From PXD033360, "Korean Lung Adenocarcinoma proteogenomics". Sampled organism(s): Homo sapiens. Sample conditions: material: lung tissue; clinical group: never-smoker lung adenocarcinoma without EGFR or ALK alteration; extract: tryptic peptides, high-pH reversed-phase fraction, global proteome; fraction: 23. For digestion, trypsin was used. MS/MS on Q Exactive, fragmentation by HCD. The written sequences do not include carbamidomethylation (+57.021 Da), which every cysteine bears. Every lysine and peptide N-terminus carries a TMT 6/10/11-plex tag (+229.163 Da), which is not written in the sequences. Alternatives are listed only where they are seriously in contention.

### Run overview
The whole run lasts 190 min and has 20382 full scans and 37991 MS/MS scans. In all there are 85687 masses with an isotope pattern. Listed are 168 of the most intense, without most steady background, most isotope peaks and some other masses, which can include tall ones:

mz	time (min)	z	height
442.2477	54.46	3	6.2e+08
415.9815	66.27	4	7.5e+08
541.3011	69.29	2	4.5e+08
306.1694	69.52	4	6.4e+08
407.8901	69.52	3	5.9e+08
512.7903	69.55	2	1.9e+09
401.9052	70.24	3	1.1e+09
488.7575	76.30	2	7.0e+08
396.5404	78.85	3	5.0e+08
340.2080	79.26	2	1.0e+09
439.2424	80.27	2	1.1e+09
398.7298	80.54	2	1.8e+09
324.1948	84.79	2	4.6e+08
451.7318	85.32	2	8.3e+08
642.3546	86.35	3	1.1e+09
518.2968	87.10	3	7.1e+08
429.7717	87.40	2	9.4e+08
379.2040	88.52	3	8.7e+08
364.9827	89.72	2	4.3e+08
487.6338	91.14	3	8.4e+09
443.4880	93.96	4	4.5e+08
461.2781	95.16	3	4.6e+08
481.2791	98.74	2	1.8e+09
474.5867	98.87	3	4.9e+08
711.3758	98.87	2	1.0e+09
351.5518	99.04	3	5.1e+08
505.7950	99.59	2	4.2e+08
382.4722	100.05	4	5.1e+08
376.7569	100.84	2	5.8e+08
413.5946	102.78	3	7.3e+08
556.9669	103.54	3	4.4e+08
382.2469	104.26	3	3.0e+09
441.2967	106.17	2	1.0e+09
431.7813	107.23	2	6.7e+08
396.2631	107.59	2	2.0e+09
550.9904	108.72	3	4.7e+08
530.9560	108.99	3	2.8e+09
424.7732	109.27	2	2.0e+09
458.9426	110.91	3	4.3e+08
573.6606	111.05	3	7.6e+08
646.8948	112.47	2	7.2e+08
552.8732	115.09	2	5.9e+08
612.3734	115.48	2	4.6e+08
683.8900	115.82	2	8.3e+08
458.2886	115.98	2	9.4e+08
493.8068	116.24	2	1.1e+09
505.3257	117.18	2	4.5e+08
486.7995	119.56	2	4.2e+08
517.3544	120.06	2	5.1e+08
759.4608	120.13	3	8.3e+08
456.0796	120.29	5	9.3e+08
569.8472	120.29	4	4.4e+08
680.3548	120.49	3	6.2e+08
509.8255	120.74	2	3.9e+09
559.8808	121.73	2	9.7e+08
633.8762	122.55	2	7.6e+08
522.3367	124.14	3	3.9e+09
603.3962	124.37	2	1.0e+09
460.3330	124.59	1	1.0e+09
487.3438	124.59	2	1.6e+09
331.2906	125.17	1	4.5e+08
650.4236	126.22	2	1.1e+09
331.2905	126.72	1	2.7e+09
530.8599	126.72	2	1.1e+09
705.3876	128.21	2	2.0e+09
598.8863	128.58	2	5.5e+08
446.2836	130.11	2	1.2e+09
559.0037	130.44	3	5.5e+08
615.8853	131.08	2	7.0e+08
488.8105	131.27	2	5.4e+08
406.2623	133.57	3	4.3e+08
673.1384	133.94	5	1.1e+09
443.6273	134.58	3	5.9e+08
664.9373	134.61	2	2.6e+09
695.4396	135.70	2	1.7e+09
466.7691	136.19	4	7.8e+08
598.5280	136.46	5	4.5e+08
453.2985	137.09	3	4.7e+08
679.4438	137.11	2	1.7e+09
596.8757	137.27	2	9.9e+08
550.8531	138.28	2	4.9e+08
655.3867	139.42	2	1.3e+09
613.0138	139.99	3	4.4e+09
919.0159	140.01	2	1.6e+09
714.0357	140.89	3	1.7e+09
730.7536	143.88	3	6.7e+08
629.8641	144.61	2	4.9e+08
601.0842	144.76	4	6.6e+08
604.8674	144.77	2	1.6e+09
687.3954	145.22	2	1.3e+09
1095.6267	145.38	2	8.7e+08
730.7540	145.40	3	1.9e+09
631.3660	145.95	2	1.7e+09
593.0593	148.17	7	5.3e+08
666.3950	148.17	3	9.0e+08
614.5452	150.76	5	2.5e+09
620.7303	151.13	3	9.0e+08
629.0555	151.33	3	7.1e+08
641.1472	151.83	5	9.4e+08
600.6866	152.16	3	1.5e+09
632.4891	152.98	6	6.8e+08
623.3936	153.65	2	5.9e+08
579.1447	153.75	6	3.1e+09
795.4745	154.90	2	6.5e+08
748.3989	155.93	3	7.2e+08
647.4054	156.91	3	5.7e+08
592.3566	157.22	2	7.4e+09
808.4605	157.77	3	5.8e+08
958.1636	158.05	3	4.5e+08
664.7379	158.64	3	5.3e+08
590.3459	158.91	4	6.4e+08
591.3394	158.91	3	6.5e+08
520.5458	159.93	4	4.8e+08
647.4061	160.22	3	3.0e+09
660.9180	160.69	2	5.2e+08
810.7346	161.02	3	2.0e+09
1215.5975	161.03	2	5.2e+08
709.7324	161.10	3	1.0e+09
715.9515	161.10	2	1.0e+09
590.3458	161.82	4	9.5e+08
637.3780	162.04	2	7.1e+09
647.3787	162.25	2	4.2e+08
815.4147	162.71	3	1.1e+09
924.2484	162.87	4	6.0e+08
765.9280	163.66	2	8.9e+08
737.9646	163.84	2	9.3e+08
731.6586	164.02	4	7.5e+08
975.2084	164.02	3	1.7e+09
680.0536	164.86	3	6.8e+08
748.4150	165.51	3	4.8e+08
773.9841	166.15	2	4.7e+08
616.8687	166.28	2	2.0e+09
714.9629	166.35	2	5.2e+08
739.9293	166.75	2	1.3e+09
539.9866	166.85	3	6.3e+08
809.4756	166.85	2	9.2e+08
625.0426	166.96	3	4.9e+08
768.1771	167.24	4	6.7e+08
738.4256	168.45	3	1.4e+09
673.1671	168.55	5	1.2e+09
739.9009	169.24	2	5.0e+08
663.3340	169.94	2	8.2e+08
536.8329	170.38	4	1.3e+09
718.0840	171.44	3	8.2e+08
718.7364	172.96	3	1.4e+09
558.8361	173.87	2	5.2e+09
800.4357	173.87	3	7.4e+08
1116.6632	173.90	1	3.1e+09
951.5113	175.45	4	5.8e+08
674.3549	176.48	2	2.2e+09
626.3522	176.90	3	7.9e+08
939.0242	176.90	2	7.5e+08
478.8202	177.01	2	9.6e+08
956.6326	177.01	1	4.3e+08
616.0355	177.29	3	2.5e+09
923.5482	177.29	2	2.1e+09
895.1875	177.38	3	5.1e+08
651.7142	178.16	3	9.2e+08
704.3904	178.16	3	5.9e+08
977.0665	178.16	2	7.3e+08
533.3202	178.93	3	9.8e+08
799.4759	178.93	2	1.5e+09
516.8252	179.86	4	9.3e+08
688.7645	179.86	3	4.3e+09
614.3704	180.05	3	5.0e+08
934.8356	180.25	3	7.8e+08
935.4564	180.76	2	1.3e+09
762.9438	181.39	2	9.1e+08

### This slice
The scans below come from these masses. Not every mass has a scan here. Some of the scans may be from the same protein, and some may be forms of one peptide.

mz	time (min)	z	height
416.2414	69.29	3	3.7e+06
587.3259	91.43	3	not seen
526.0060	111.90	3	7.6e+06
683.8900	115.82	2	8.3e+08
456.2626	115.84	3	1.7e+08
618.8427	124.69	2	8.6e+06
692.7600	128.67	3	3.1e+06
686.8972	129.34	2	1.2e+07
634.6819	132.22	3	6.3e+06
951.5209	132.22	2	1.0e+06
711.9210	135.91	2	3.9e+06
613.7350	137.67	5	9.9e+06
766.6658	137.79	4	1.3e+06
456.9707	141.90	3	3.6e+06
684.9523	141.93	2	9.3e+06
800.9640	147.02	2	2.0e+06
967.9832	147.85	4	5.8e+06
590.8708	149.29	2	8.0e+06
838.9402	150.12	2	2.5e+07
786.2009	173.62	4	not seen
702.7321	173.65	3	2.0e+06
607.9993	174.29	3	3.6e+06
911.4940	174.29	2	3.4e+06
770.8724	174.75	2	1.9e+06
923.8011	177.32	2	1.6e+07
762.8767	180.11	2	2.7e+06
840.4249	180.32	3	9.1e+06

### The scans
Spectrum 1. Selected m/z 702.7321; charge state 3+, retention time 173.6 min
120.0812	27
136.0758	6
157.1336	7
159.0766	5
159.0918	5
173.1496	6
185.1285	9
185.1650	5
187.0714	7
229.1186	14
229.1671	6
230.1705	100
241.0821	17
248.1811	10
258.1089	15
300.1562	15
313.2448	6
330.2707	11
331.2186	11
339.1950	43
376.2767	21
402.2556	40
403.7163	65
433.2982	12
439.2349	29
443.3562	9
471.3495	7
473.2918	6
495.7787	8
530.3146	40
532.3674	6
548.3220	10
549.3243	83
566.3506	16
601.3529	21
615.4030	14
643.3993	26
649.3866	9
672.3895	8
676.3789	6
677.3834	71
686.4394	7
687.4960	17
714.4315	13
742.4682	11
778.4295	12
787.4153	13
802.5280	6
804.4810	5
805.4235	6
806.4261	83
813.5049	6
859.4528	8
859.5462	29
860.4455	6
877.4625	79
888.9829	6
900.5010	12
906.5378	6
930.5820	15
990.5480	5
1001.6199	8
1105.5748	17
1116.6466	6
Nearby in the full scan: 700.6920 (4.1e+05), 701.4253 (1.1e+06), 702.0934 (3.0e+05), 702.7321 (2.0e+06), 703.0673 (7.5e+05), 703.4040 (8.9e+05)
Ion assignments:
whole tag	230.1705
b3	549.3243
b5	806.4261
b6	877.4625
b4	677.3834
b2	402.2556
int(GDK)	530.3146
y6	859.5462
imm(F)	120.0812
int(GDKL)	643.3993
int(AGDK)	601.3529
y4	687.4960
b8	1105.5748
int(QE)	258.1089
int(ALD)	300.1562
y7	930.5820
int(LD)	229.1186
a5	778.4295
b1	331.2186
a4	649.3866
int(AL)	185.1285
int(KL-CO)	443.3562
y8	1001.6199
b6-H2O	859.4528
int(KL)	471.3495
int(AL-CO)	157.1336
int(DA)	187.0714
y5	802.5280
b13^2	888.9829
y9	1116.6466
int(DK)	473.2918
int(DA-CO)	159.0766
b7	990.5480
Sequences that fit:
1) TAFQEALDAAGDKLVV: 99%

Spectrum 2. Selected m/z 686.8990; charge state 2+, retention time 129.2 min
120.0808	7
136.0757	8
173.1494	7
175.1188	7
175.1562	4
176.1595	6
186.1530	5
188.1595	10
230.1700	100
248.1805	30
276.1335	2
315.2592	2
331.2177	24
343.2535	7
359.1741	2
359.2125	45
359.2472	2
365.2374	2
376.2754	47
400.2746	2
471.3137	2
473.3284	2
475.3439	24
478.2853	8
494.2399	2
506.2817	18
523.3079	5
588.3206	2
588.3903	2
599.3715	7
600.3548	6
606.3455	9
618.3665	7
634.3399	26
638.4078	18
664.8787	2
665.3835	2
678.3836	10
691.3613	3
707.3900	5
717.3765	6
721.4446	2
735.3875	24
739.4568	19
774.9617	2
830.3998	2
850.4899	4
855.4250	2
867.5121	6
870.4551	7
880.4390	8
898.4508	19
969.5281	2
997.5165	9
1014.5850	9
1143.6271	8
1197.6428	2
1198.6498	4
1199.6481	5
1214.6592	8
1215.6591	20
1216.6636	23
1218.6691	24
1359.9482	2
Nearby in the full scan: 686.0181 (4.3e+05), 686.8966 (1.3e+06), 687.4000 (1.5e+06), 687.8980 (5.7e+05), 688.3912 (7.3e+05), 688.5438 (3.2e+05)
Ion assignments:
whole tag	230.1700
y1	376.2754
b1	359.2125
b3	634.3399
y2	475.3439
b4	735.3875
a1	331.2177
b5	898.4508
y4	739.4568
b2	506.2817
y3	638.4078
p-NH3^2	678.3836
a3	606.3455
y6	1014.5850
b6	997.5165
a2	478.2853
imm(Y)	136.0757
b5-H2O	880.4390
a5	870.4551
imm(F)	120.0808
b4-H2O	717.3765
y5	867.5121
a4	707.3900
y5-NH3	850.4899
y1-NH3	359.2472
y4-H2O	721.4446
a6	969.5281
int(FQ)	276.1335
Sequences that fit:
1) EFQTYVK: 99%

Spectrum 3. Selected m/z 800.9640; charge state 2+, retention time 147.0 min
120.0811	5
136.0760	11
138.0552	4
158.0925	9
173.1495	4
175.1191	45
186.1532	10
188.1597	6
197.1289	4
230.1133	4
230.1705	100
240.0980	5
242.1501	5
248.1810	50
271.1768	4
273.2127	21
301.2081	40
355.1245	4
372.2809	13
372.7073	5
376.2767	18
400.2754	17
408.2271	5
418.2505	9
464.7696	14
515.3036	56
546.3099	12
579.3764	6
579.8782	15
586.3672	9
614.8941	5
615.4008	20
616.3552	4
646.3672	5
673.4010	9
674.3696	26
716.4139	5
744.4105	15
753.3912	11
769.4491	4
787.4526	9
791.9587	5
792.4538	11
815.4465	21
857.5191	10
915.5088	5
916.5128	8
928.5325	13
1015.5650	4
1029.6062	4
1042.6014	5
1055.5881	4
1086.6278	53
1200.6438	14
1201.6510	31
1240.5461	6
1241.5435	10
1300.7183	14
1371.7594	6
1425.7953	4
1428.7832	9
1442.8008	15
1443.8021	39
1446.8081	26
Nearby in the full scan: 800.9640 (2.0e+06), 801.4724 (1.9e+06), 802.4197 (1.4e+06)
Ion assignments:
whole tag	230.1705
b3	515.3036
y11	1086.6278
y1	175.1191
b1	301.2081
y12	1201.6510
a1	273.2127
b6	815.4465
b2	400.2754
b5	744.4105
y13	1300.7183
b11	1200.6438
a2	372.2809
b7	928.5325
p-NH3^2	792.4538
y9	857.5191
y6	586.3672
a6	787.4526
y1-NH3	158.0925
y7	673.4010
int(AGI)	242.1501
p-H2O^2	791.9587
a5	716.4139
int(TQ)	230.1133
y2-NH3	271.1768
b4	616.3552
b8	1015.5650
Sequences that fit:
1) AVN(+0.98)TQALSGAGILR: 99%

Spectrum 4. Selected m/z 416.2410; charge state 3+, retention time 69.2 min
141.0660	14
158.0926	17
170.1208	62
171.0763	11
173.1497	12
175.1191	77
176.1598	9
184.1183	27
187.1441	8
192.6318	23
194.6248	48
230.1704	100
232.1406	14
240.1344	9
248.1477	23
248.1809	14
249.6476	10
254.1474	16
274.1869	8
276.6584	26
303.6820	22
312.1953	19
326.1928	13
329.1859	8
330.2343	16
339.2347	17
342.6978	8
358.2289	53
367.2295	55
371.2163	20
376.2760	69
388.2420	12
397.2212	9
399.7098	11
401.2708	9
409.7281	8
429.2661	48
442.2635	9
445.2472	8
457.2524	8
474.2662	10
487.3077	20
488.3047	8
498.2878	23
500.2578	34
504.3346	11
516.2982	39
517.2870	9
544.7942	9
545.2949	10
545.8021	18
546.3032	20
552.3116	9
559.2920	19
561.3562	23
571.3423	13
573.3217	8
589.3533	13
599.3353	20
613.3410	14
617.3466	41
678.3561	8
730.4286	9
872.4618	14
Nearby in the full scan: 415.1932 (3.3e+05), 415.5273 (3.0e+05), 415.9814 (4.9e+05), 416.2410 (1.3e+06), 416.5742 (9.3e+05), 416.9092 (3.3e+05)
Ion assignments:
whole tag	230.1704
y1	175.1191
b1	358.2289
b2	429.2661
y3^2	194.6248
b4	617.3466
b3	516.2982
y4-NH3	500.2578
b3-H2O	498.2878
b4-H2O	599.3353
y3-NH3	371.2163
y1-NH3	158.0926
a1	330.2343
y8-NH3	872.4618
y5-NH3	613.3410
a4	589.3533
y3	388.2420
y4	517.2870
a2	401.2708
b5	730.4286
y8^2	445.2472
y7^2	409.7281
a3	488.3047
Sequences that fit:
1) QASTLEGRR: 99%

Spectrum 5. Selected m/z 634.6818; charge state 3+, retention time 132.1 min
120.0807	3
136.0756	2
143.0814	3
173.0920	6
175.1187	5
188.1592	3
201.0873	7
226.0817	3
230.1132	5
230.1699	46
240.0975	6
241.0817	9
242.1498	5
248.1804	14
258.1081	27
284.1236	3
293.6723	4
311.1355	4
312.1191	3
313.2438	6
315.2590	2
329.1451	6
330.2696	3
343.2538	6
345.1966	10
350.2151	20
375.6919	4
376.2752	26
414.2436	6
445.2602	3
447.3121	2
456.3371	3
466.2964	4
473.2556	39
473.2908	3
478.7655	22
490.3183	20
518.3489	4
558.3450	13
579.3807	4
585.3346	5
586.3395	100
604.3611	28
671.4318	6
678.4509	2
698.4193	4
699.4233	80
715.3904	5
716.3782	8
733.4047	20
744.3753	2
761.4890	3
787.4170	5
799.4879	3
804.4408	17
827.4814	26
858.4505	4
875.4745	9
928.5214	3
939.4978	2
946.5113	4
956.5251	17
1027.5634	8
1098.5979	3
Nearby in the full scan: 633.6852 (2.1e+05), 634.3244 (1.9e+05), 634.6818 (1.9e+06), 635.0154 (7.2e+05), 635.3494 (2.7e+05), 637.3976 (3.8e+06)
Ion assignments:
b3	586.3395
b4	699.4233
whole tag	230.1699
b2	473.2556
y3	604.3611
int(QE)	258.1081
y1	376.2752
b5	827.4814
y4	733.4047
y2	490.3183
y5	804.4408
b6	956.5251
a3	558.3450
b1	345.1966
y6	875.4745
b7	1027.5634
y4-NH3	716.3782
int(EA)	201.0873
int(QEA)	329.1451
a4	671.4318
int(EA-CO)	173.0920
int(QE-H2O)	240.0975
y5-NH3	787.4170
y11^2	715.3904
int(QL)	242.1498
int(QE-CO)	230.1132
int(QEA-H2O)	311.1355
y7	946.5113
y6-NH3	858.4505
a2	445.2602
int(AA)	143.0814
a5	799.4879
b8	1098.5979
y2-NH3	473.2908
b6-NH3	939.4978
Sequences that fit:
1) DQLIQEAAAENNK: 99%

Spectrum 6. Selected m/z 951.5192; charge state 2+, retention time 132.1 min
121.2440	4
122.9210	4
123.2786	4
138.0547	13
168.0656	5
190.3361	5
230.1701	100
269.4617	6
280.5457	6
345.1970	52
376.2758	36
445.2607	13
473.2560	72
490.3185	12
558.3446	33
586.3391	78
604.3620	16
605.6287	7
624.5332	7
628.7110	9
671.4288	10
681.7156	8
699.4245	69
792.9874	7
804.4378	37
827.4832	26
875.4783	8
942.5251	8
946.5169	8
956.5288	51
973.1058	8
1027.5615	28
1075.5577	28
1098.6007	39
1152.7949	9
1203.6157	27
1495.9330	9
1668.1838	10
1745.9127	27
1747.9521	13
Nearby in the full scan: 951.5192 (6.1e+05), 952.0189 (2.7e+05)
The same neutral mass as scan 5, at another charge and at about the same time. Recurring here: scan 5's b7, b8, y1, y2, y3, y5, y6 and y7.
Ion assignments:
whole tag	230.1701
b3	586.3391
b2	473.2560
b4	699.4245
b1	345.1970
b6	956.5288
b8	1098.6007
y5	804.4378
y1	376.2758
a3	558.3446
y8	1075.5577
b7	1027.5615
y9	1203.6157
b5	827.4832
y3	604.3620
a2	445.2607
y2	490.3185
a4	671.4288
y6	875.4783
y7	946.5169
Sequences that fit:
1) DQLIQEAAAENNK: 99%

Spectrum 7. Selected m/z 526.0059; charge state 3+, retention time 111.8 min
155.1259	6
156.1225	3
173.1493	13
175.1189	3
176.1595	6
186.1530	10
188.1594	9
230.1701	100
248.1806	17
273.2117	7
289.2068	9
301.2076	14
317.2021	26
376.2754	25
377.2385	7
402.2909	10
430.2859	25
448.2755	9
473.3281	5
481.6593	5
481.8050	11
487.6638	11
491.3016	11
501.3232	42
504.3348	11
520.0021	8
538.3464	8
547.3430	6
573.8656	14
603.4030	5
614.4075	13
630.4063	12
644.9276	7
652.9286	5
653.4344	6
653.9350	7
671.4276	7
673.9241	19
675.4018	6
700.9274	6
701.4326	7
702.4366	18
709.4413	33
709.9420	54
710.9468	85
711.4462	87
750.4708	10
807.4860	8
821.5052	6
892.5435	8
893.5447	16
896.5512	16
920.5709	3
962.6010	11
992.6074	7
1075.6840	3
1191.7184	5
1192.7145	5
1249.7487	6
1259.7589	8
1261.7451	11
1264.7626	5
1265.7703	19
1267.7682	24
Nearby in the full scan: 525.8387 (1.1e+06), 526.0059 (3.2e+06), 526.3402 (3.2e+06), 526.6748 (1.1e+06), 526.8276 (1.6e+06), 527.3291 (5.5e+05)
Ion assignments:
whole tag	230.1701
b3	501.3232
b1	317.2021
b2	430.2859
y7^2	573.8656
b4	614.4075
y8^2	630.4063
y5	962.6010
y5^2	481.8050
y2	491.3016
a2	402.2909
a1	289.2068
p-H2O^3	520.0021
y6^2	538.3464
b5	671.4276
a3	473.3281
y6	1075.6840
Sequences that fit:
1) SLALGGKKD: 99%

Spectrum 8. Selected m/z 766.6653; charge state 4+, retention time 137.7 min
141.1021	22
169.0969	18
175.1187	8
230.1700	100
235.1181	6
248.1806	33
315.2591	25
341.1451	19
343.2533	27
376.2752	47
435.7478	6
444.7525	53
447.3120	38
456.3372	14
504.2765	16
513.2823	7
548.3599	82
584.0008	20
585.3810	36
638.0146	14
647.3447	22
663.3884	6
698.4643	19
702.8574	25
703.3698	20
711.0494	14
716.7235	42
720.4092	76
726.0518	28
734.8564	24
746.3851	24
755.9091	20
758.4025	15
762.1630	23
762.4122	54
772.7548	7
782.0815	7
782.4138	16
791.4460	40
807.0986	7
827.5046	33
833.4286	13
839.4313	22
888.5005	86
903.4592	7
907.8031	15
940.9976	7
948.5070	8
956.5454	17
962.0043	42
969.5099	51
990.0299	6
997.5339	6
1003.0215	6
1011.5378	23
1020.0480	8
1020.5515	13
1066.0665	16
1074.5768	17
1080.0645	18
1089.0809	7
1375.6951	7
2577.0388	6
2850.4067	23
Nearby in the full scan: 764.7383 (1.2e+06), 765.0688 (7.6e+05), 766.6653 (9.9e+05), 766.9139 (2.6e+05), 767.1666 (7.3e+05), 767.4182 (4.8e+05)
Ion assignments:
whole tag	230.1700
y7	888.5005
y3	548.3599
y5	720.4092
p-NH3^4	762.4122
y7^2	444.7525
y1	376.2752
b14-NH3^2	962.0043
y6	791.4460
y2	447.3120
b3	585.3810
b5	827.5046
b16^3	726.0518
b1	343.2533
a1	315.2591
y18^3	746.3851
b15-NH3^2	1011.5378
p-H2O^4	762.1630
int(PA-CO)	141.1021
b14^3	647.3447
b20^3	839.4313
y17^3	703.3698
y14^3	584.0008
int(PAGD)	341.1451
b4	698.4643
int(PA)	169.0969
b16-NH3^2	1080.0645
b6	956.5454
y8-H2O^2	504.2765
b18^3 iso1	782.4138
y22^3	907.8031
b17^3	758.4025
b2	456.3372
b15^2 iso1	1020.5515
b15^2	1020.0480
y8^2	513.2823
b18^3	782.0815
y7-H2O^2	435.7478
int(HP)	235.1181
y16^2	990.0299
y4	663.3884
Sequences that fit:
1) ILELEEENDRLRAEVHPAGDTAK: 99%

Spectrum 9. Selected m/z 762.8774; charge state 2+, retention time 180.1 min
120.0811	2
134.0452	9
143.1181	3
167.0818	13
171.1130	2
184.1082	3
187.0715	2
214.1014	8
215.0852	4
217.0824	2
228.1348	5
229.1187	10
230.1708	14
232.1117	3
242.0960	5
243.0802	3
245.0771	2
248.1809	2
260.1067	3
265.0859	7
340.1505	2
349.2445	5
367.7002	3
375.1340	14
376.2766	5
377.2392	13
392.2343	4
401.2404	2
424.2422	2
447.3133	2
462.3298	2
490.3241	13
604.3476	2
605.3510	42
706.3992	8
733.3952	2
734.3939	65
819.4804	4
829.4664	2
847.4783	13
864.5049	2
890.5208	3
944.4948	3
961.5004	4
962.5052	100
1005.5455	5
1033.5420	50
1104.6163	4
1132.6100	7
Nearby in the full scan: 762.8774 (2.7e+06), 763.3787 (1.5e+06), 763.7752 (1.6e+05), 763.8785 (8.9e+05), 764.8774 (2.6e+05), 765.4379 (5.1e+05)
Ion assignments:
b6	962.5052
b4	734.3939
b7	1033.5420
b3	605.3510
whole tag	230.1708
y3-H2O	375.1340
b1	377.2392
b2	490.3241
b5	847.4783
int(LD)	229.1187
y1	134.0452
a4	706.3992
y2	265.0859
b8	1132.6100
a1	349.2445
a7	1005.5455
int(VQ)	228.1348
a5	819.4804
a8	1104.6163
int(QM)	260.1067
int(QM-CO)	232.1117
int(AV-CO)	143.1181
b6-H2O	944.4948
imm(F)	120.0811
a2	462.3298
int(AV)	171.1130
b5-H2O	829.4664
int(DE-CO)	217.0824
int(DA)	187.0715
int(DE)	245.0771
Sequences that fit:
1) FLDELDAVQMD: 99%

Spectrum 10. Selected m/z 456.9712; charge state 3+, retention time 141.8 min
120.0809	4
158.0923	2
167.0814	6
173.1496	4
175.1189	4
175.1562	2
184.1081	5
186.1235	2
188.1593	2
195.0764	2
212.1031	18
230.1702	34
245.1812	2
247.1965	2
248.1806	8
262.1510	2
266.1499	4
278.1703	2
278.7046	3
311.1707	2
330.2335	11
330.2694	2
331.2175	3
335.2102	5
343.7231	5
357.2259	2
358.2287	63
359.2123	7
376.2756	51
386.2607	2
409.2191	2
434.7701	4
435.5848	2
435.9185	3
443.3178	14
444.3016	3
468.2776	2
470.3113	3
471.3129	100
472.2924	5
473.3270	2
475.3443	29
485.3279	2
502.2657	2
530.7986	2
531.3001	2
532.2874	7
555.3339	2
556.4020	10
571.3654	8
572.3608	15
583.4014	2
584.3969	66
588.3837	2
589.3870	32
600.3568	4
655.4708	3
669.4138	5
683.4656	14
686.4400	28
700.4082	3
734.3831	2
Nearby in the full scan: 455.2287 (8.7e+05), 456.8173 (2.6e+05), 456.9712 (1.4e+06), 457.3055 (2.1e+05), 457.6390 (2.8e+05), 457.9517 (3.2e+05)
Ion assignments:
b2	471.3129
b3	584.3969
b1	358.2287
y1	376.2756
whole tag	230.1702
y3	589.3870
y2	475.3443
y4	686.4400
int(PN)	212.1031
y3-NH3	572.3608
b4	683.4656
a2	443.3178
a1	330.2335
a3	556.4020
y4-NH3	669.4138
y4^2	343.7231
int(PN-CO)	184.1081
y4-NH3^2	335.2102
a4	655.4708
int(VPN)	311.1707
Sequences that fit:
1) QLIVPNVK: 99%

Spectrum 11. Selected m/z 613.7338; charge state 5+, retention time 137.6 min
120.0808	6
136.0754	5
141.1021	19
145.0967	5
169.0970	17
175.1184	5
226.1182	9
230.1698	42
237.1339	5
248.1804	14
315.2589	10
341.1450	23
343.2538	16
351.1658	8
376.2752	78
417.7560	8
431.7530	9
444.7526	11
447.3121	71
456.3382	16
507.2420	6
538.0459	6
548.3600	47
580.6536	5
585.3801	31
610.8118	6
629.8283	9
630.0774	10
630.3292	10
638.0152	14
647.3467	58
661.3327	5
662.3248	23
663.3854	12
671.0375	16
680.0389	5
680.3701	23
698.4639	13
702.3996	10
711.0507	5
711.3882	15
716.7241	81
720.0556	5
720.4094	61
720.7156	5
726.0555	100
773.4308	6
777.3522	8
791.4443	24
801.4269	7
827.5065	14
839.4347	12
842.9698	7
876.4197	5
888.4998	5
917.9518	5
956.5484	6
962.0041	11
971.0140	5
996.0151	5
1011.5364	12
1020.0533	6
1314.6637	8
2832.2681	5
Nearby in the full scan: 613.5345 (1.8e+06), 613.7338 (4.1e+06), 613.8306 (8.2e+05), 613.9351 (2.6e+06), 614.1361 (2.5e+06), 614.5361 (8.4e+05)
Ion assignments:
b16^3	726.0555
y1	376.2752
y2	447.3121
y5	720.4094
b14^3	647.3467
y3	548.3600
whole tag	230.1698
b3	585.3801
y6	791.4443
int(PAGD)	341.1450
b15^3	680.3701
int(PA-CO)	141.1021
int(PA)	169.0970
b1	343.2538
b2	456.3382
b5	827.5065
b4	698.4639
b15-NH3^2	1011.5364
y4	663.3854
b20^3	839.4347
b14-NH3^2	962.0041
y7^2	444.7526
a1	315.2589
y5-H2O	702.3996
int(PAG)	226.1182
b9	1314.6637
y6-H2O	773.4308
b6	956.5484
b15^2	1020.0533
y7	888.4998
int(VH)	237.1339
b12^3	580.6536
Sequences that fit:
1) ILELEEENDRLRAEVHPAGDTAK selected as M+1: 95%
2) ILELEEEN(+0.98)DRLRAEVHPAGDTAK: 5%

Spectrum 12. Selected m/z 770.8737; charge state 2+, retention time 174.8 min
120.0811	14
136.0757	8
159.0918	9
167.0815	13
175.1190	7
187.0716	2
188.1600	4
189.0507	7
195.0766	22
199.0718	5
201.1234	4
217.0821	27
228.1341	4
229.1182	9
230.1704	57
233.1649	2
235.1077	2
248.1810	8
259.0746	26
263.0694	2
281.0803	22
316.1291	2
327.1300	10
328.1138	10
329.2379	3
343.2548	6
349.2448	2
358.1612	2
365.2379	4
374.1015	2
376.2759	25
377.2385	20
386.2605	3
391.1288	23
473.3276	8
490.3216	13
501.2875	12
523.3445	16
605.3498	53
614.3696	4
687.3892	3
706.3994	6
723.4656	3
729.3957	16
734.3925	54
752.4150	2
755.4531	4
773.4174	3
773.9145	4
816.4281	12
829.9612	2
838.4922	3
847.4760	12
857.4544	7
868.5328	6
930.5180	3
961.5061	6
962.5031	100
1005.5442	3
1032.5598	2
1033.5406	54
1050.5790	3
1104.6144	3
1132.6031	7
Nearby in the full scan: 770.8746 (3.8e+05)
Compared with scan 9, the neutral mass is about 15.99 Da heavier. Recurring here: that scan's b1, b2, b3, b4, b5, b6, b7 and b8. Moved by the same mass: scan 9's y2 to 281.0803.
Ion assignments:
b6	962.5031
whole tag	230.1704
b4	734.3925
b7	1033.5406
b3	605.3498
y2-CH4SO	217.0821
y3-H2O	391.1288
y2	281.0803
b1	377.2385
imm(F)	120.0811
b2	490.3216
b5	847.4760
int(LD)	229.1182
b8	1132.6031
a4	706.3994
int(LD-CO)	201.1234
int(VQ)	228.1341
a7	1005.5442
a8	1104.6144
a1	349.2448
int(LDE)	358.1612
int(DA)	187.0716
y2-H2O	263.0694
Sequences that fit:
1) FLDELDAVQM(+15.99)D: 99%

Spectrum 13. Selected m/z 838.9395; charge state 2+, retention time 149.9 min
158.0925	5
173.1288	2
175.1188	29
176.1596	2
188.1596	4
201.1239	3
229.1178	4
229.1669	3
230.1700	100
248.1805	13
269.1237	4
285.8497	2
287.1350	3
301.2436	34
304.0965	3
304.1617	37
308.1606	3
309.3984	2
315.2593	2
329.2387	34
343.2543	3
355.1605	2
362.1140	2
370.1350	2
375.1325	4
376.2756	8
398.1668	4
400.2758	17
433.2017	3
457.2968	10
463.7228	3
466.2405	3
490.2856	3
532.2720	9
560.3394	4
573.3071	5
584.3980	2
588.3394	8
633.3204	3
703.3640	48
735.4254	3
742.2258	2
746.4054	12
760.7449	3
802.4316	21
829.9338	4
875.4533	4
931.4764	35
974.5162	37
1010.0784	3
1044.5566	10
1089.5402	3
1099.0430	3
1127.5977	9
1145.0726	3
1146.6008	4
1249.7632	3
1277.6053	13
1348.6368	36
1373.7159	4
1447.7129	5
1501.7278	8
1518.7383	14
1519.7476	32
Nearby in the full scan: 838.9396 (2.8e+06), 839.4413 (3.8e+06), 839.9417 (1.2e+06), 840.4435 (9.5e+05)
Ion assignments:
whole tag	230.1700
b5	703.3640
y2	304.1617
y8	974.5162
y12	1348.6368
b7	931.4764
a1	301.2436
b1	329.2387
y1	175.1188
b6	802.4316
b2	400.2758
y11	1277.6053
y6	746.4054
b8	1044.5566
b3	457.2968
y4	532.2720
b9-H2O	1127.5977
b4	588.3394
y1-NH3	158.0925
a4	560.3394
p-H2O^2	829.9338
int(AGMD)	375.1325
int(VE)	229.1178
y7	875.4533
b11	1373.7159
y2-NH3	287.1350
y9	1089.5402
y3	433.2017
y5	633.3204
int(TV)	201.1239
int(GMD)	304.0965
int(TV-CO)	173.1288
Sequences that fit:
1) VAGMDVELTVEER: 99%

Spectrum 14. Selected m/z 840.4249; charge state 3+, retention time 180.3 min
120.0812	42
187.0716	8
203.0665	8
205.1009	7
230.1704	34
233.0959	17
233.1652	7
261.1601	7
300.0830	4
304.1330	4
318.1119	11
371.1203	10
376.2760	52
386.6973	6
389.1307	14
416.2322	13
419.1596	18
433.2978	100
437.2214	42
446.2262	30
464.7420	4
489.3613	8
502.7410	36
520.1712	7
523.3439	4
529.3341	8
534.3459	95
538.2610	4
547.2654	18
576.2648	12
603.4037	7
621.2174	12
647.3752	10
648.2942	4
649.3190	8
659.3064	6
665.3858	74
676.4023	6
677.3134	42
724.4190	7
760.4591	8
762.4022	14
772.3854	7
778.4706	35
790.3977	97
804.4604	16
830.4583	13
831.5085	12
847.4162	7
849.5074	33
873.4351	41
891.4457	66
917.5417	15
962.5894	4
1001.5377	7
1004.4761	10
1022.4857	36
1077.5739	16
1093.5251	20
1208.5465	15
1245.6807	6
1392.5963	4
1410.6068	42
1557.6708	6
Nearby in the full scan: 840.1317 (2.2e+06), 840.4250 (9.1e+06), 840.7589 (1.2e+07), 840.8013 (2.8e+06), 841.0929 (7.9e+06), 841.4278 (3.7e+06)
Ion assignments:
y2	433.2978
b5	790.3977
y3	534.3459
y4	665.3858
b6	891.4457
y1	376.2760
imm(F)	120.0812
b11	1410.6068
b4	677.3134
b6-H2O	873.4351
b7	1022.4857
y5	778.4706
whole tag	230.1704
y6	849.5074
b8	1093.5251
int(TMAD)	419.1596
int(TM)	233.0959
b9	1208.5465
int(ADSD)	389.1307
a5	762.4022
b2	416.2322
b3	576.2648
int(MAD)	318.1119
b7-H2O	1004.4761
y4-H2O	647.3752
int(AD)	187.0716
a4	649.3190
y5-H2O	760.4591
int(DS)	203.0665
b5-H2O	772.3854
int(TM-CO)	205.1009
int(FL-CO)	233.1652
int(FL)	261.1601
b12	1557.6708
b4-H2O	659.3064
int(TMA)	304.1330
b11-H2O	1392.5963
y7	962.5894
Sequences that fit:
1) ADCTITMADSDFLALMTGK: 99%

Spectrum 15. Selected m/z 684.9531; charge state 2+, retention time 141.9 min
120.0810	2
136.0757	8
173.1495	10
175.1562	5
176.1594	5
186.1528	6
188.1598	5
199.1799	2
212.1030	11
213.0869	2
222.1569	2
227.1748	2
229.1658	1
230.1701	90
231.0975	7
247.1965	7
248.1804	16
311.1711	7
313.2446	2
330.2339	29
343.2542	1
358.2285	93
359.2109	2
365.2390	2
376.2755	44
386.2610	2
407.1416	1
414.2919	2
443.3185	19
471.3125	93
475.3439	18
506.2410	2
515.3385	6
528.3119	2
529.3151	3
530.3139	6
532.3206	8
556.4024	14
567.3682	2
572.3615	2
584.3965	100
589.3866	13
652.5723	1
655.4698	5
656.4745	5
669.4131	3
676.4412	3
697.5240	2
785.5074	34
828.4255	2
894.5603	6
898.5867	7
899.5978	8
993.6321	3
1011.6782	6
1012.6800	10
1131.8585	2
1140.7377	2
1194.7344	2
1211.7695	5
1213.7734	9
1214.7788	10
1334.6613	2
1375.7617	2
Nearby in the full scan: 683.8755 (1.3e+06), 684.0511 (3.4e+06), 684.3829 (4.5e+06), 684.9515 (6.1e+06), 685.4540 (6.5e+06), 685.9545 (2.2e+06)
Same neutral mass as scan 10, at another charge and at about the same time. The peaks in common include scan 10's b1, b2, b3, y1, y2 and y3.
Ion assignments:
b3	584.3965
b2	471.3125
b1	358.2285
whole tag	230.1701
y1	376.2755
y5	785.5074
a1	330.2339
a2	443.3185
y2	475.3439
a3	556.4024
y3	589.3866
int(PN)	212.1030
y6 iso1	899.5978
int(VPN)	311.1711
y6	898.5867
b6	894.5603
y7	1011.6782
p-NH3^2	676.4412
b7	993.6321
y4-NH3	669.4131
int(LI)	227.1748
int(LI-CO)	199.1799
y3-NH3	572.3615
b3-NH3	567.3682
Sequences that fit:
1) QLIVPNVK: 99%

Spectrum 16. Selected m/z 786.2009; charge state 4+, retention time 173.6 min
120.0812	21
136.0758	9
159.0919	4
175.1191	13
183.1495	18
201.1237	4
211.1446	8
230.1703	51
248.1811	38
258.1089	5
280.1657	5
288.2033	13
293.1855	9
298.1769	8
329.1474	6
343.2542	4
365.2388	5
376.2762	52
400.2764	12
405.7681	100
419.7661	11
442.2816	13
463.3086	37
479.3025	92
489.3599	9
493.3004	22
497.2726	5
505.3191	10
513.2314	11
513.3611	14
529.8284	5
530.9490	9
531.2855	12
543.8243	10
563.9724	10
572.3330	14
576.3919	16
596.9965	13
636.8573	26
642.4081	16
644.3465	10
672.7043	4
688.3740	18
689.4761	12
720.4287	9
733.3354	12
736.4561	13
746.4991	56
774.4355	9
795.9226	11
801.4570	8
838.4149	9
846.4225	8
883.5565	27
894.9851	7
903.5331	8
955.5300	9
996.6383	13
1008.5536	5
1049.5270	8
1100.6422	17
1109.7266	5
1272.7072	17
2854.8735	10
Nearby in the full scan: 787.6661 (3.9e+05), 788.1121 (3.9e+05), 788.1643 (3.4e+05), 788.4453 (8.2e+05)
Ion assignments:
y5	746.4991
y1	376.2762
whole tag	230.1703
y2	463.3086
y6	883.5565
imm(F)	120.0812
b10-CH4SO	1272.7072
b4	642.4081
y3	576.3919
b3	513.3611
y6^2	442.2816
y7	996.6383
y4	689.4761
b2	400.2764
int(PIS)	298.1769
y15^2	903.5331
int(AQE)	329.1474
int(PIS-H2O)	280.1657
int(PISAQ)	497.2726
y5-NH3^2	365.2388
y8	1109.7266
Sequences that fit:
1) VALEM(+15.99)LFTGEPISAQEALLHGLLSK: 90%

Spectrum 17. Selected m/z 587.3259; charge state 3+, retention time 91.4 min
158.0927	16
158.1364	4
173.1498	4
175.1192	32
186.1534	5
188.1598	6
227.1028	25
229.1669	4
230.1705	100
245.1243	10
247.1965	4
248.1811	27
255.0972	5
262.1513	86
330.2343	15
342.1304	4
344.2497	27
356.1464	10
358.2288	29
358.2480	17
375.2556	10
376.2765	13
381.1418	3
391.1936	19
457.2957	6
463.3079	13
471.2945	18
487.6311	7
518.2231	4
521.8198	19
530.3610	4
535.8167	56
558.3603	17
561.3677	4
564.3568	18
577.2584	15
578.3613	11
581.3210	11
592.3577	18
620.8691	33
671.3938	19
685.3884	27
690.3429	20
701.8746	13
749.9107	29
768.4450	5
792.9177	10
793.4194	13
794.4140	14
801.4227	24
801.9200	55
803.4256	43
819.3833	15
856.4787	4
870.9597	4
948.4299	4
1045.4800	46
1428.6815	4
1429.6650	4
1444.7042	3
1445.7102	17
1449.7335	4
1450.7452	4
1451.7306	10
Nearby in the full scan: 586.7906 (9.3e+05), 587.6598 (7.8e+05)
Ion assignments:
whole tag	230.1705
y2	262.1513
b5^2	535.8167
y9	1045.4800
b7^2	620.8691
y1	175.1192
b1	358.2288
b9^2	749.9107
b8^2	685.3884
int(PE)	227.1028
y6	690.3429
y3	391.1936
b4^2	471.2945
b6^2	592.3577
b2^2	358.2480
y1-NH3	158.0927
y5	577.2584
y7	819.3833
a1	330.2343
y10^2	701.8746
p-H2O^3	581.3210
int(PEE)	356.1464
y2-NH3	245.1243
y8	948.4299
Sequences that fit:
1) QKPEEIGEESR: 99%

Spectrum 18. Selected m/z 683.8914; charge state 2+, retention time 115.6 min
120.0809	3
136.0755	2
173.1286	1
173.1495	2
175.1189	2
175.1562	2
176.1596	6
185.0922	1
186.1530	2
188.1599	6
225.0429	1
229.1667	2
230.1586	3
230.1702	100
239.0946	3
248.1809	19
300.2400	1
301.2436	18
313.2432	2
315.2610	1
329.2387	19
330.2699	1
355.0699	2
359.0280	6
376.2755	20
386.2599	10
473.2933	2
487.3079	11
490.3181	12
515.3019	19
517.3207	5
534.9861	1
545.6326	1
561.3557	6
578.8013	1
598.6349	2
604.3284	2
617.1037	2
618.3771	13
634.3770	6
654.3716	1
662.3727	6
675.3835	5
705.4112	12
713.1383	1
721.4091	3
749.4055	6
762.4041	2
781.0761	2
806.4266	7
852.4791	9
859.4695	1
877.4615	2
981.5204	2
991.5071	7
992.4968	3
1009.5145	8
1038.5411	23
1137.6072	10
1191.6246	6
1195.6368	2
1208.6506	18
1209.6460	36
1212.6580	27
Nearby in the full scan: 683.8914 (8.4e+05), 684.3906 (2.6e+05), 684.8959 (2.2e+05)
Ion assignments:
whole tag	230.1702
y8	1038.5411
y1	376.2755
b3	515.3019
b1	329.2387
a1	301.2436
y4	618.3771
y2	490.3181
y5	705.4112
a3	487.3079
b2	386.2599
y6	852.4791
b6	806.4266
b8	991.5071
y3	561.3557
b5	749.4055
a4	634.3770
b4	662.3727
p-NH3^2	675.3835
a5	721.4091
imm(F)	120.0809
b7	877.4615
y7	981.5204
y2-NH3	473.2933
Sequences that fit:
1) VGEFSGANK: 99%

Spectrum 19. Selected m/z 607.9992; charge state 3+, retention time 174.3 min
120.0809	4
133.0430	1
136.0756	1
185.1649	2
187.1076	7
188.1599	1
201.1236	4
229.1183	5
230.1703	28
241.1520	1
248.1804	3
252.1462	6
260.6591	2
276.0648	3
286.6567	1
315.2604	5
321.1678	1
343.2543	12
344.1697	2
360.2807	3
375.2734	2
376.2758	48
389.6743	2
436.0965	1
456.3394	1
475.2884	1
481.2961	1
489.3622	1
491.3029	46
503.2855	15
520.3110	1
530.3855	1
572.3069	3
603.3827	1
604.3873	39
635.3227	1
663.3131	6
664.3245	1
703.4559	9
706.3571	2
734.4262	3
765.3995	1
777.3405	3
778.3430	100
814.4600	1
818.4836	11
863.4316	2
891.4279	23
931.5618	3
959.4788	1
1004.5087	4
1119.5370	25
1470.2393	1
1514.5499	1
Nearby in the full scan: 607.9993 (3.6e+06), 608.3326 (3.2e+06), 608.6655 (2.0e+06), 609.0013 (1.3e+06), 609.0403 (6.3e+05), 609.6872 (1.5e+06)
Ion assignments:
b4	778.3430
y1	376.2758
y2	491.3029
y3	604.3873
whole tag	230.1703
b7	1119.5370
b5	891.4279
b2	503.2855
b1	343.2543
y5	818.4836
y4	703.4559
b3	663.3131
a1	315.2604
int(DI)	229.1183
b6	1004.5087
int(DI-CO)	201.1236
int(CD)	276.0648
y6	931.5618
a5	863.4316
a3	635.3227
int(CCD)	436.0965
a2	475.2884
imm(C(cam))	133.0430
Sequences that fit:
1) ICCDILDVLDK: 99%

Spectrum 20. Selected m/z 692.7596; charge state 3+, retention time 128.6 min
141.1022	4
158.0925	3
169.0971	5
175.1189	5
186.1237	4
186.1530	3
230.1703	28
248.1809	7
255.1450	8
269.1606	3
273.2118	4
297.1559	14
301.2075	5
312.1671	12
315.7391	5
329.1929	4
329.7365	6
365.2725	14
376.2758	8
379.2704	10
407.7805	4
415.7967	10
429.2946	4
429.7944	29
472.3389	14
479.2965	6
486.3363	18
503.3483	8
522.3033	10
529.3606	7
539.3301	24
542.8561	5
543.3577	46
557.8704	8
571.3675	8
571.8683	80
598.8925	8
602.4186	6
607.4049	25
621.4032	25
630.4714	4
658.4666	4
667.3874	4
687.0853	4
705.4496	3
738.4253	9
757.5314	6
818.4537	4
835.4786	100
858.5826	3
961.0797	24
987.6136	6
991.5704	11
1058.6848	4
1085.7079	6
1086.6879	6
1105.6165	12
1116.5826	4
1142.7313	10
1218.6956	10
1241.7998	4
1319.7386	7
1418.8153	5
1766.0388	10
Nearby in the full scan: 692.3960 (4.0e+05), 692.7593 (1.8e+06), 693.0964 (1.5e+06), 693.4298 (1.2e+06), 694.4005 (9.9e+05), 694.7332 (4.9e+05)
Ion assignments:
y8	835.4786
b7^2	571.8683
b6^2	543.3577
b4^2	429.7944
whole tag	230.1703
b8^2	621.4032
y5	539.3301
b5^2	486.3363
int(PAQ)	297.1559
y3-NH3	312.1671
y11	1105.6165
y10	991.5704
y5-NH3	522.3033
b3^2	379.2704
y12	1218.6956
b7	1142.7313
y7	738.4253
y2-NH3	255.1450
y13	1319.7386
b2^2	329.7365
b6	1085.7079
b3	757.5314
int(PA)	169.0971
b1	301.2075
y1	175.1189
y14	1418.8153
b8	1241.7998
y6	667.3874
a1	273.2118
y8-NH3	818.4537
a2	630.4714
y3	329.1929
p-NH3^3	687.0853
b2	658.4666
int(PA-CO)	141.1022
y1-NH3	158.0925
b10^2	705.4496
b4	858.5826
Sequences that fit:
1) AKVTLNGVPAQPLGPR: 99%

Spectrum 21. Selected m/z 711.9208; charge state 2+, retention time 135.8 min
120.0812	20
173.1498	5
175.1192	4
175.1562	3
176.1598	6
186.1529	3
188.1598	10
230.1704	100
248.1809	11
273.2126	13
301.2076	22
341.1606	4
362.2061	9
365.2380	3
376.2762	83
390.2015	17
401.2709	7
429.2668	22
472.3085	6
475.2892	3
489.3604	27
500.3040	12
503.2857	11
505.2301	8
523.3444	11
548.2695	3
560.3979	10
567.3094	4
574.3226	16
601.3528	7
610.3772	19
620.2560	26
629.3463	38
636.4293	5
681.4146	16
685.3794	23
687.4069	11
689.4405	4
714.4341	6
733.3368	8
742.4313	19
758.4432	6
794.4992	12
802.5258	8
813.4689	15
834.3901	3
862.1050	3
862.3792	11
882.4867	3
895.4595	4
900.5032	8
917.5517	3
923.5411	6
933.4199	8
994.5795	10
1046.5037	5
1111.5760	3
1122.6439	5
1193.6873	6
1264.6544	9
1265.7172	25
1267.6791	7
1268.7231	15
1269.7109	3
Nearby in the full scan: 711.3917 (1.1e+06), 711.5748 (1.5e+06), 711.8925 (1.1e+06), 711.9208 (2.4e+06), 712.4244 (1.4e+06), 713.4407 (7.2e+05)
Ion assignments:
whole tag	230.1704
y1	376.2762
b4	629.3463
b2	429.2668
b1	301.2076
imm(F)	120.0812
y3	610.3772
b5	742.4313
y4	681.4146
b6	813.4689
a1	273.2126
y5	794.4992
b3	500.3040
y2	523.3444
y7	994.5795
b7	900.5032
a2	401.2709
a4	601.3528
y6	923.5411
a3	472.3085
a5	714.4341
y8	1122.6439
b7-H2O	882.4867
Sequences that fit:
1) AQAELASFK: 99%
Likely interfering peptide: CDDLEALK/2 at m/z 711.39, with y2 489.3604, b2 505.2301, y3 560.3979, b3 620.2560, y4 689.4405, b4 733.3368, y5 802.5258, b5 862.3792, y6 917.5517, b6 933.4199, b7 1046.5037

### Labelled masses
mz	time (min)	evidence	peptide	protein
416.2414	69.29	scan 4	QASTLEGRR	DIS3
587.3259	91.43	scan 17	QKPEEIGEESR	GOLGB1
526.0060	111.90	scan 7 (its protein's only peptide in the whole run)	SLALGGKKD	PYCR2 (rests on one peptide)
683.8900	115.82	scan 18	VGEFSGANK	TXN
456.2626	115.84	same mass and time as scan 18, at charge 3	VGEFSGANK	TXN
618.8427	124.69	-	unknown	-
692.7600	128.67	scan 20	AKVTLNGVPAQPLGPR	ICAM1
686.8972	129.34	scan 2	EFQTYVK	AP3B1
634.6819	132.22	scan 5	DQLIQEAAAENNK	GOLGB1
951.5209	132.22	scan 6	DQLIQEAAAENNK	GOLGB1
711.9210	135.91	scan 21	AQAELASFK	GOLGB1
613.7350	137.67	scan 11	ILELEEENDRLRAEVHPAGDTAK selected as M+1	GOLGB1
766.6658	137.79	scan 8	ILELEEENDRLRAEVHPAGDTAK	GOLGB1
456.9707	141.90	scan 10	QLIVPNVK	AP3B1
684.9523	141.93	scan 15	QLIVPNVK	AP3B1
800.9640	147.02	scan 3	AVN(+0.98)TQALSGAGILR	SNX2
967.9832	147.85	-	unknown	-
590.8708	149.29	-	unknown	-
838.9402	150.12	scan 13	VAGMDVELTVEER	YWHAE
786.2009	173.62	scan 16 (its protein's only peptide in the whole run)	VALEM(+15.99)LFTGEPISAQEALLHGLLSK	ECHDC3 (rests on one peptide)
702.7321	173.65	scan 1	TAFQEALDAAGDKLVV	TXN
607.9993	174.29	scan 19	ICCDILDVLDK	YWHAE
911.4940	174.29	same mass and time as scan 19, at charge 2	ICCDILDVLDK	YWHAE
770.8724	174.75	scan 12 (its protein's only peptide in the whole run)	FLDELDAVQM(+15.99)D	POLR1C (rests on one peptide)
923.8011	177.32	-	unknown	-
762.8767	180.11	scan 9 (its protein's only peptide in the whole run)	FLDELDAVQMD	POLR1C (rests on one peptide)
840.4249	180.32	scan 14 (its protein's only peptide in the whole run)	ADCTITMADSDFLALMTGK	SCP2 (rests on one peptide)

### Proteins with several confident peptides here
- Scans 1 and 18: 2 peptides of Thioredoxin (TXN, P10599). These scans cover residues 9-24 and 86-94 of its 105 residues.
- Scans 2, 10 and 15: 2 peptides of AP-3 complex subunit beta-1 (AP3B1, O00203). These scans cover residues 408-414 and 579-586 of its 1094 residues.
- Scans 5, 6, 8, 11, 17 and 21: 4 peptides of Golgin subfamily B member 1 (GOLGB1, Q14789). These scans cover residues 1466-1476, 1689-1711, 2073-2081 and 2495-2507 of its 3259 residues.
- Scans 13 and 19: 2 peptides of 14-3-3 protein epsilon (YWHAE, P62258). These scans cover residues 30-42 and 96-106 of its 255 residues.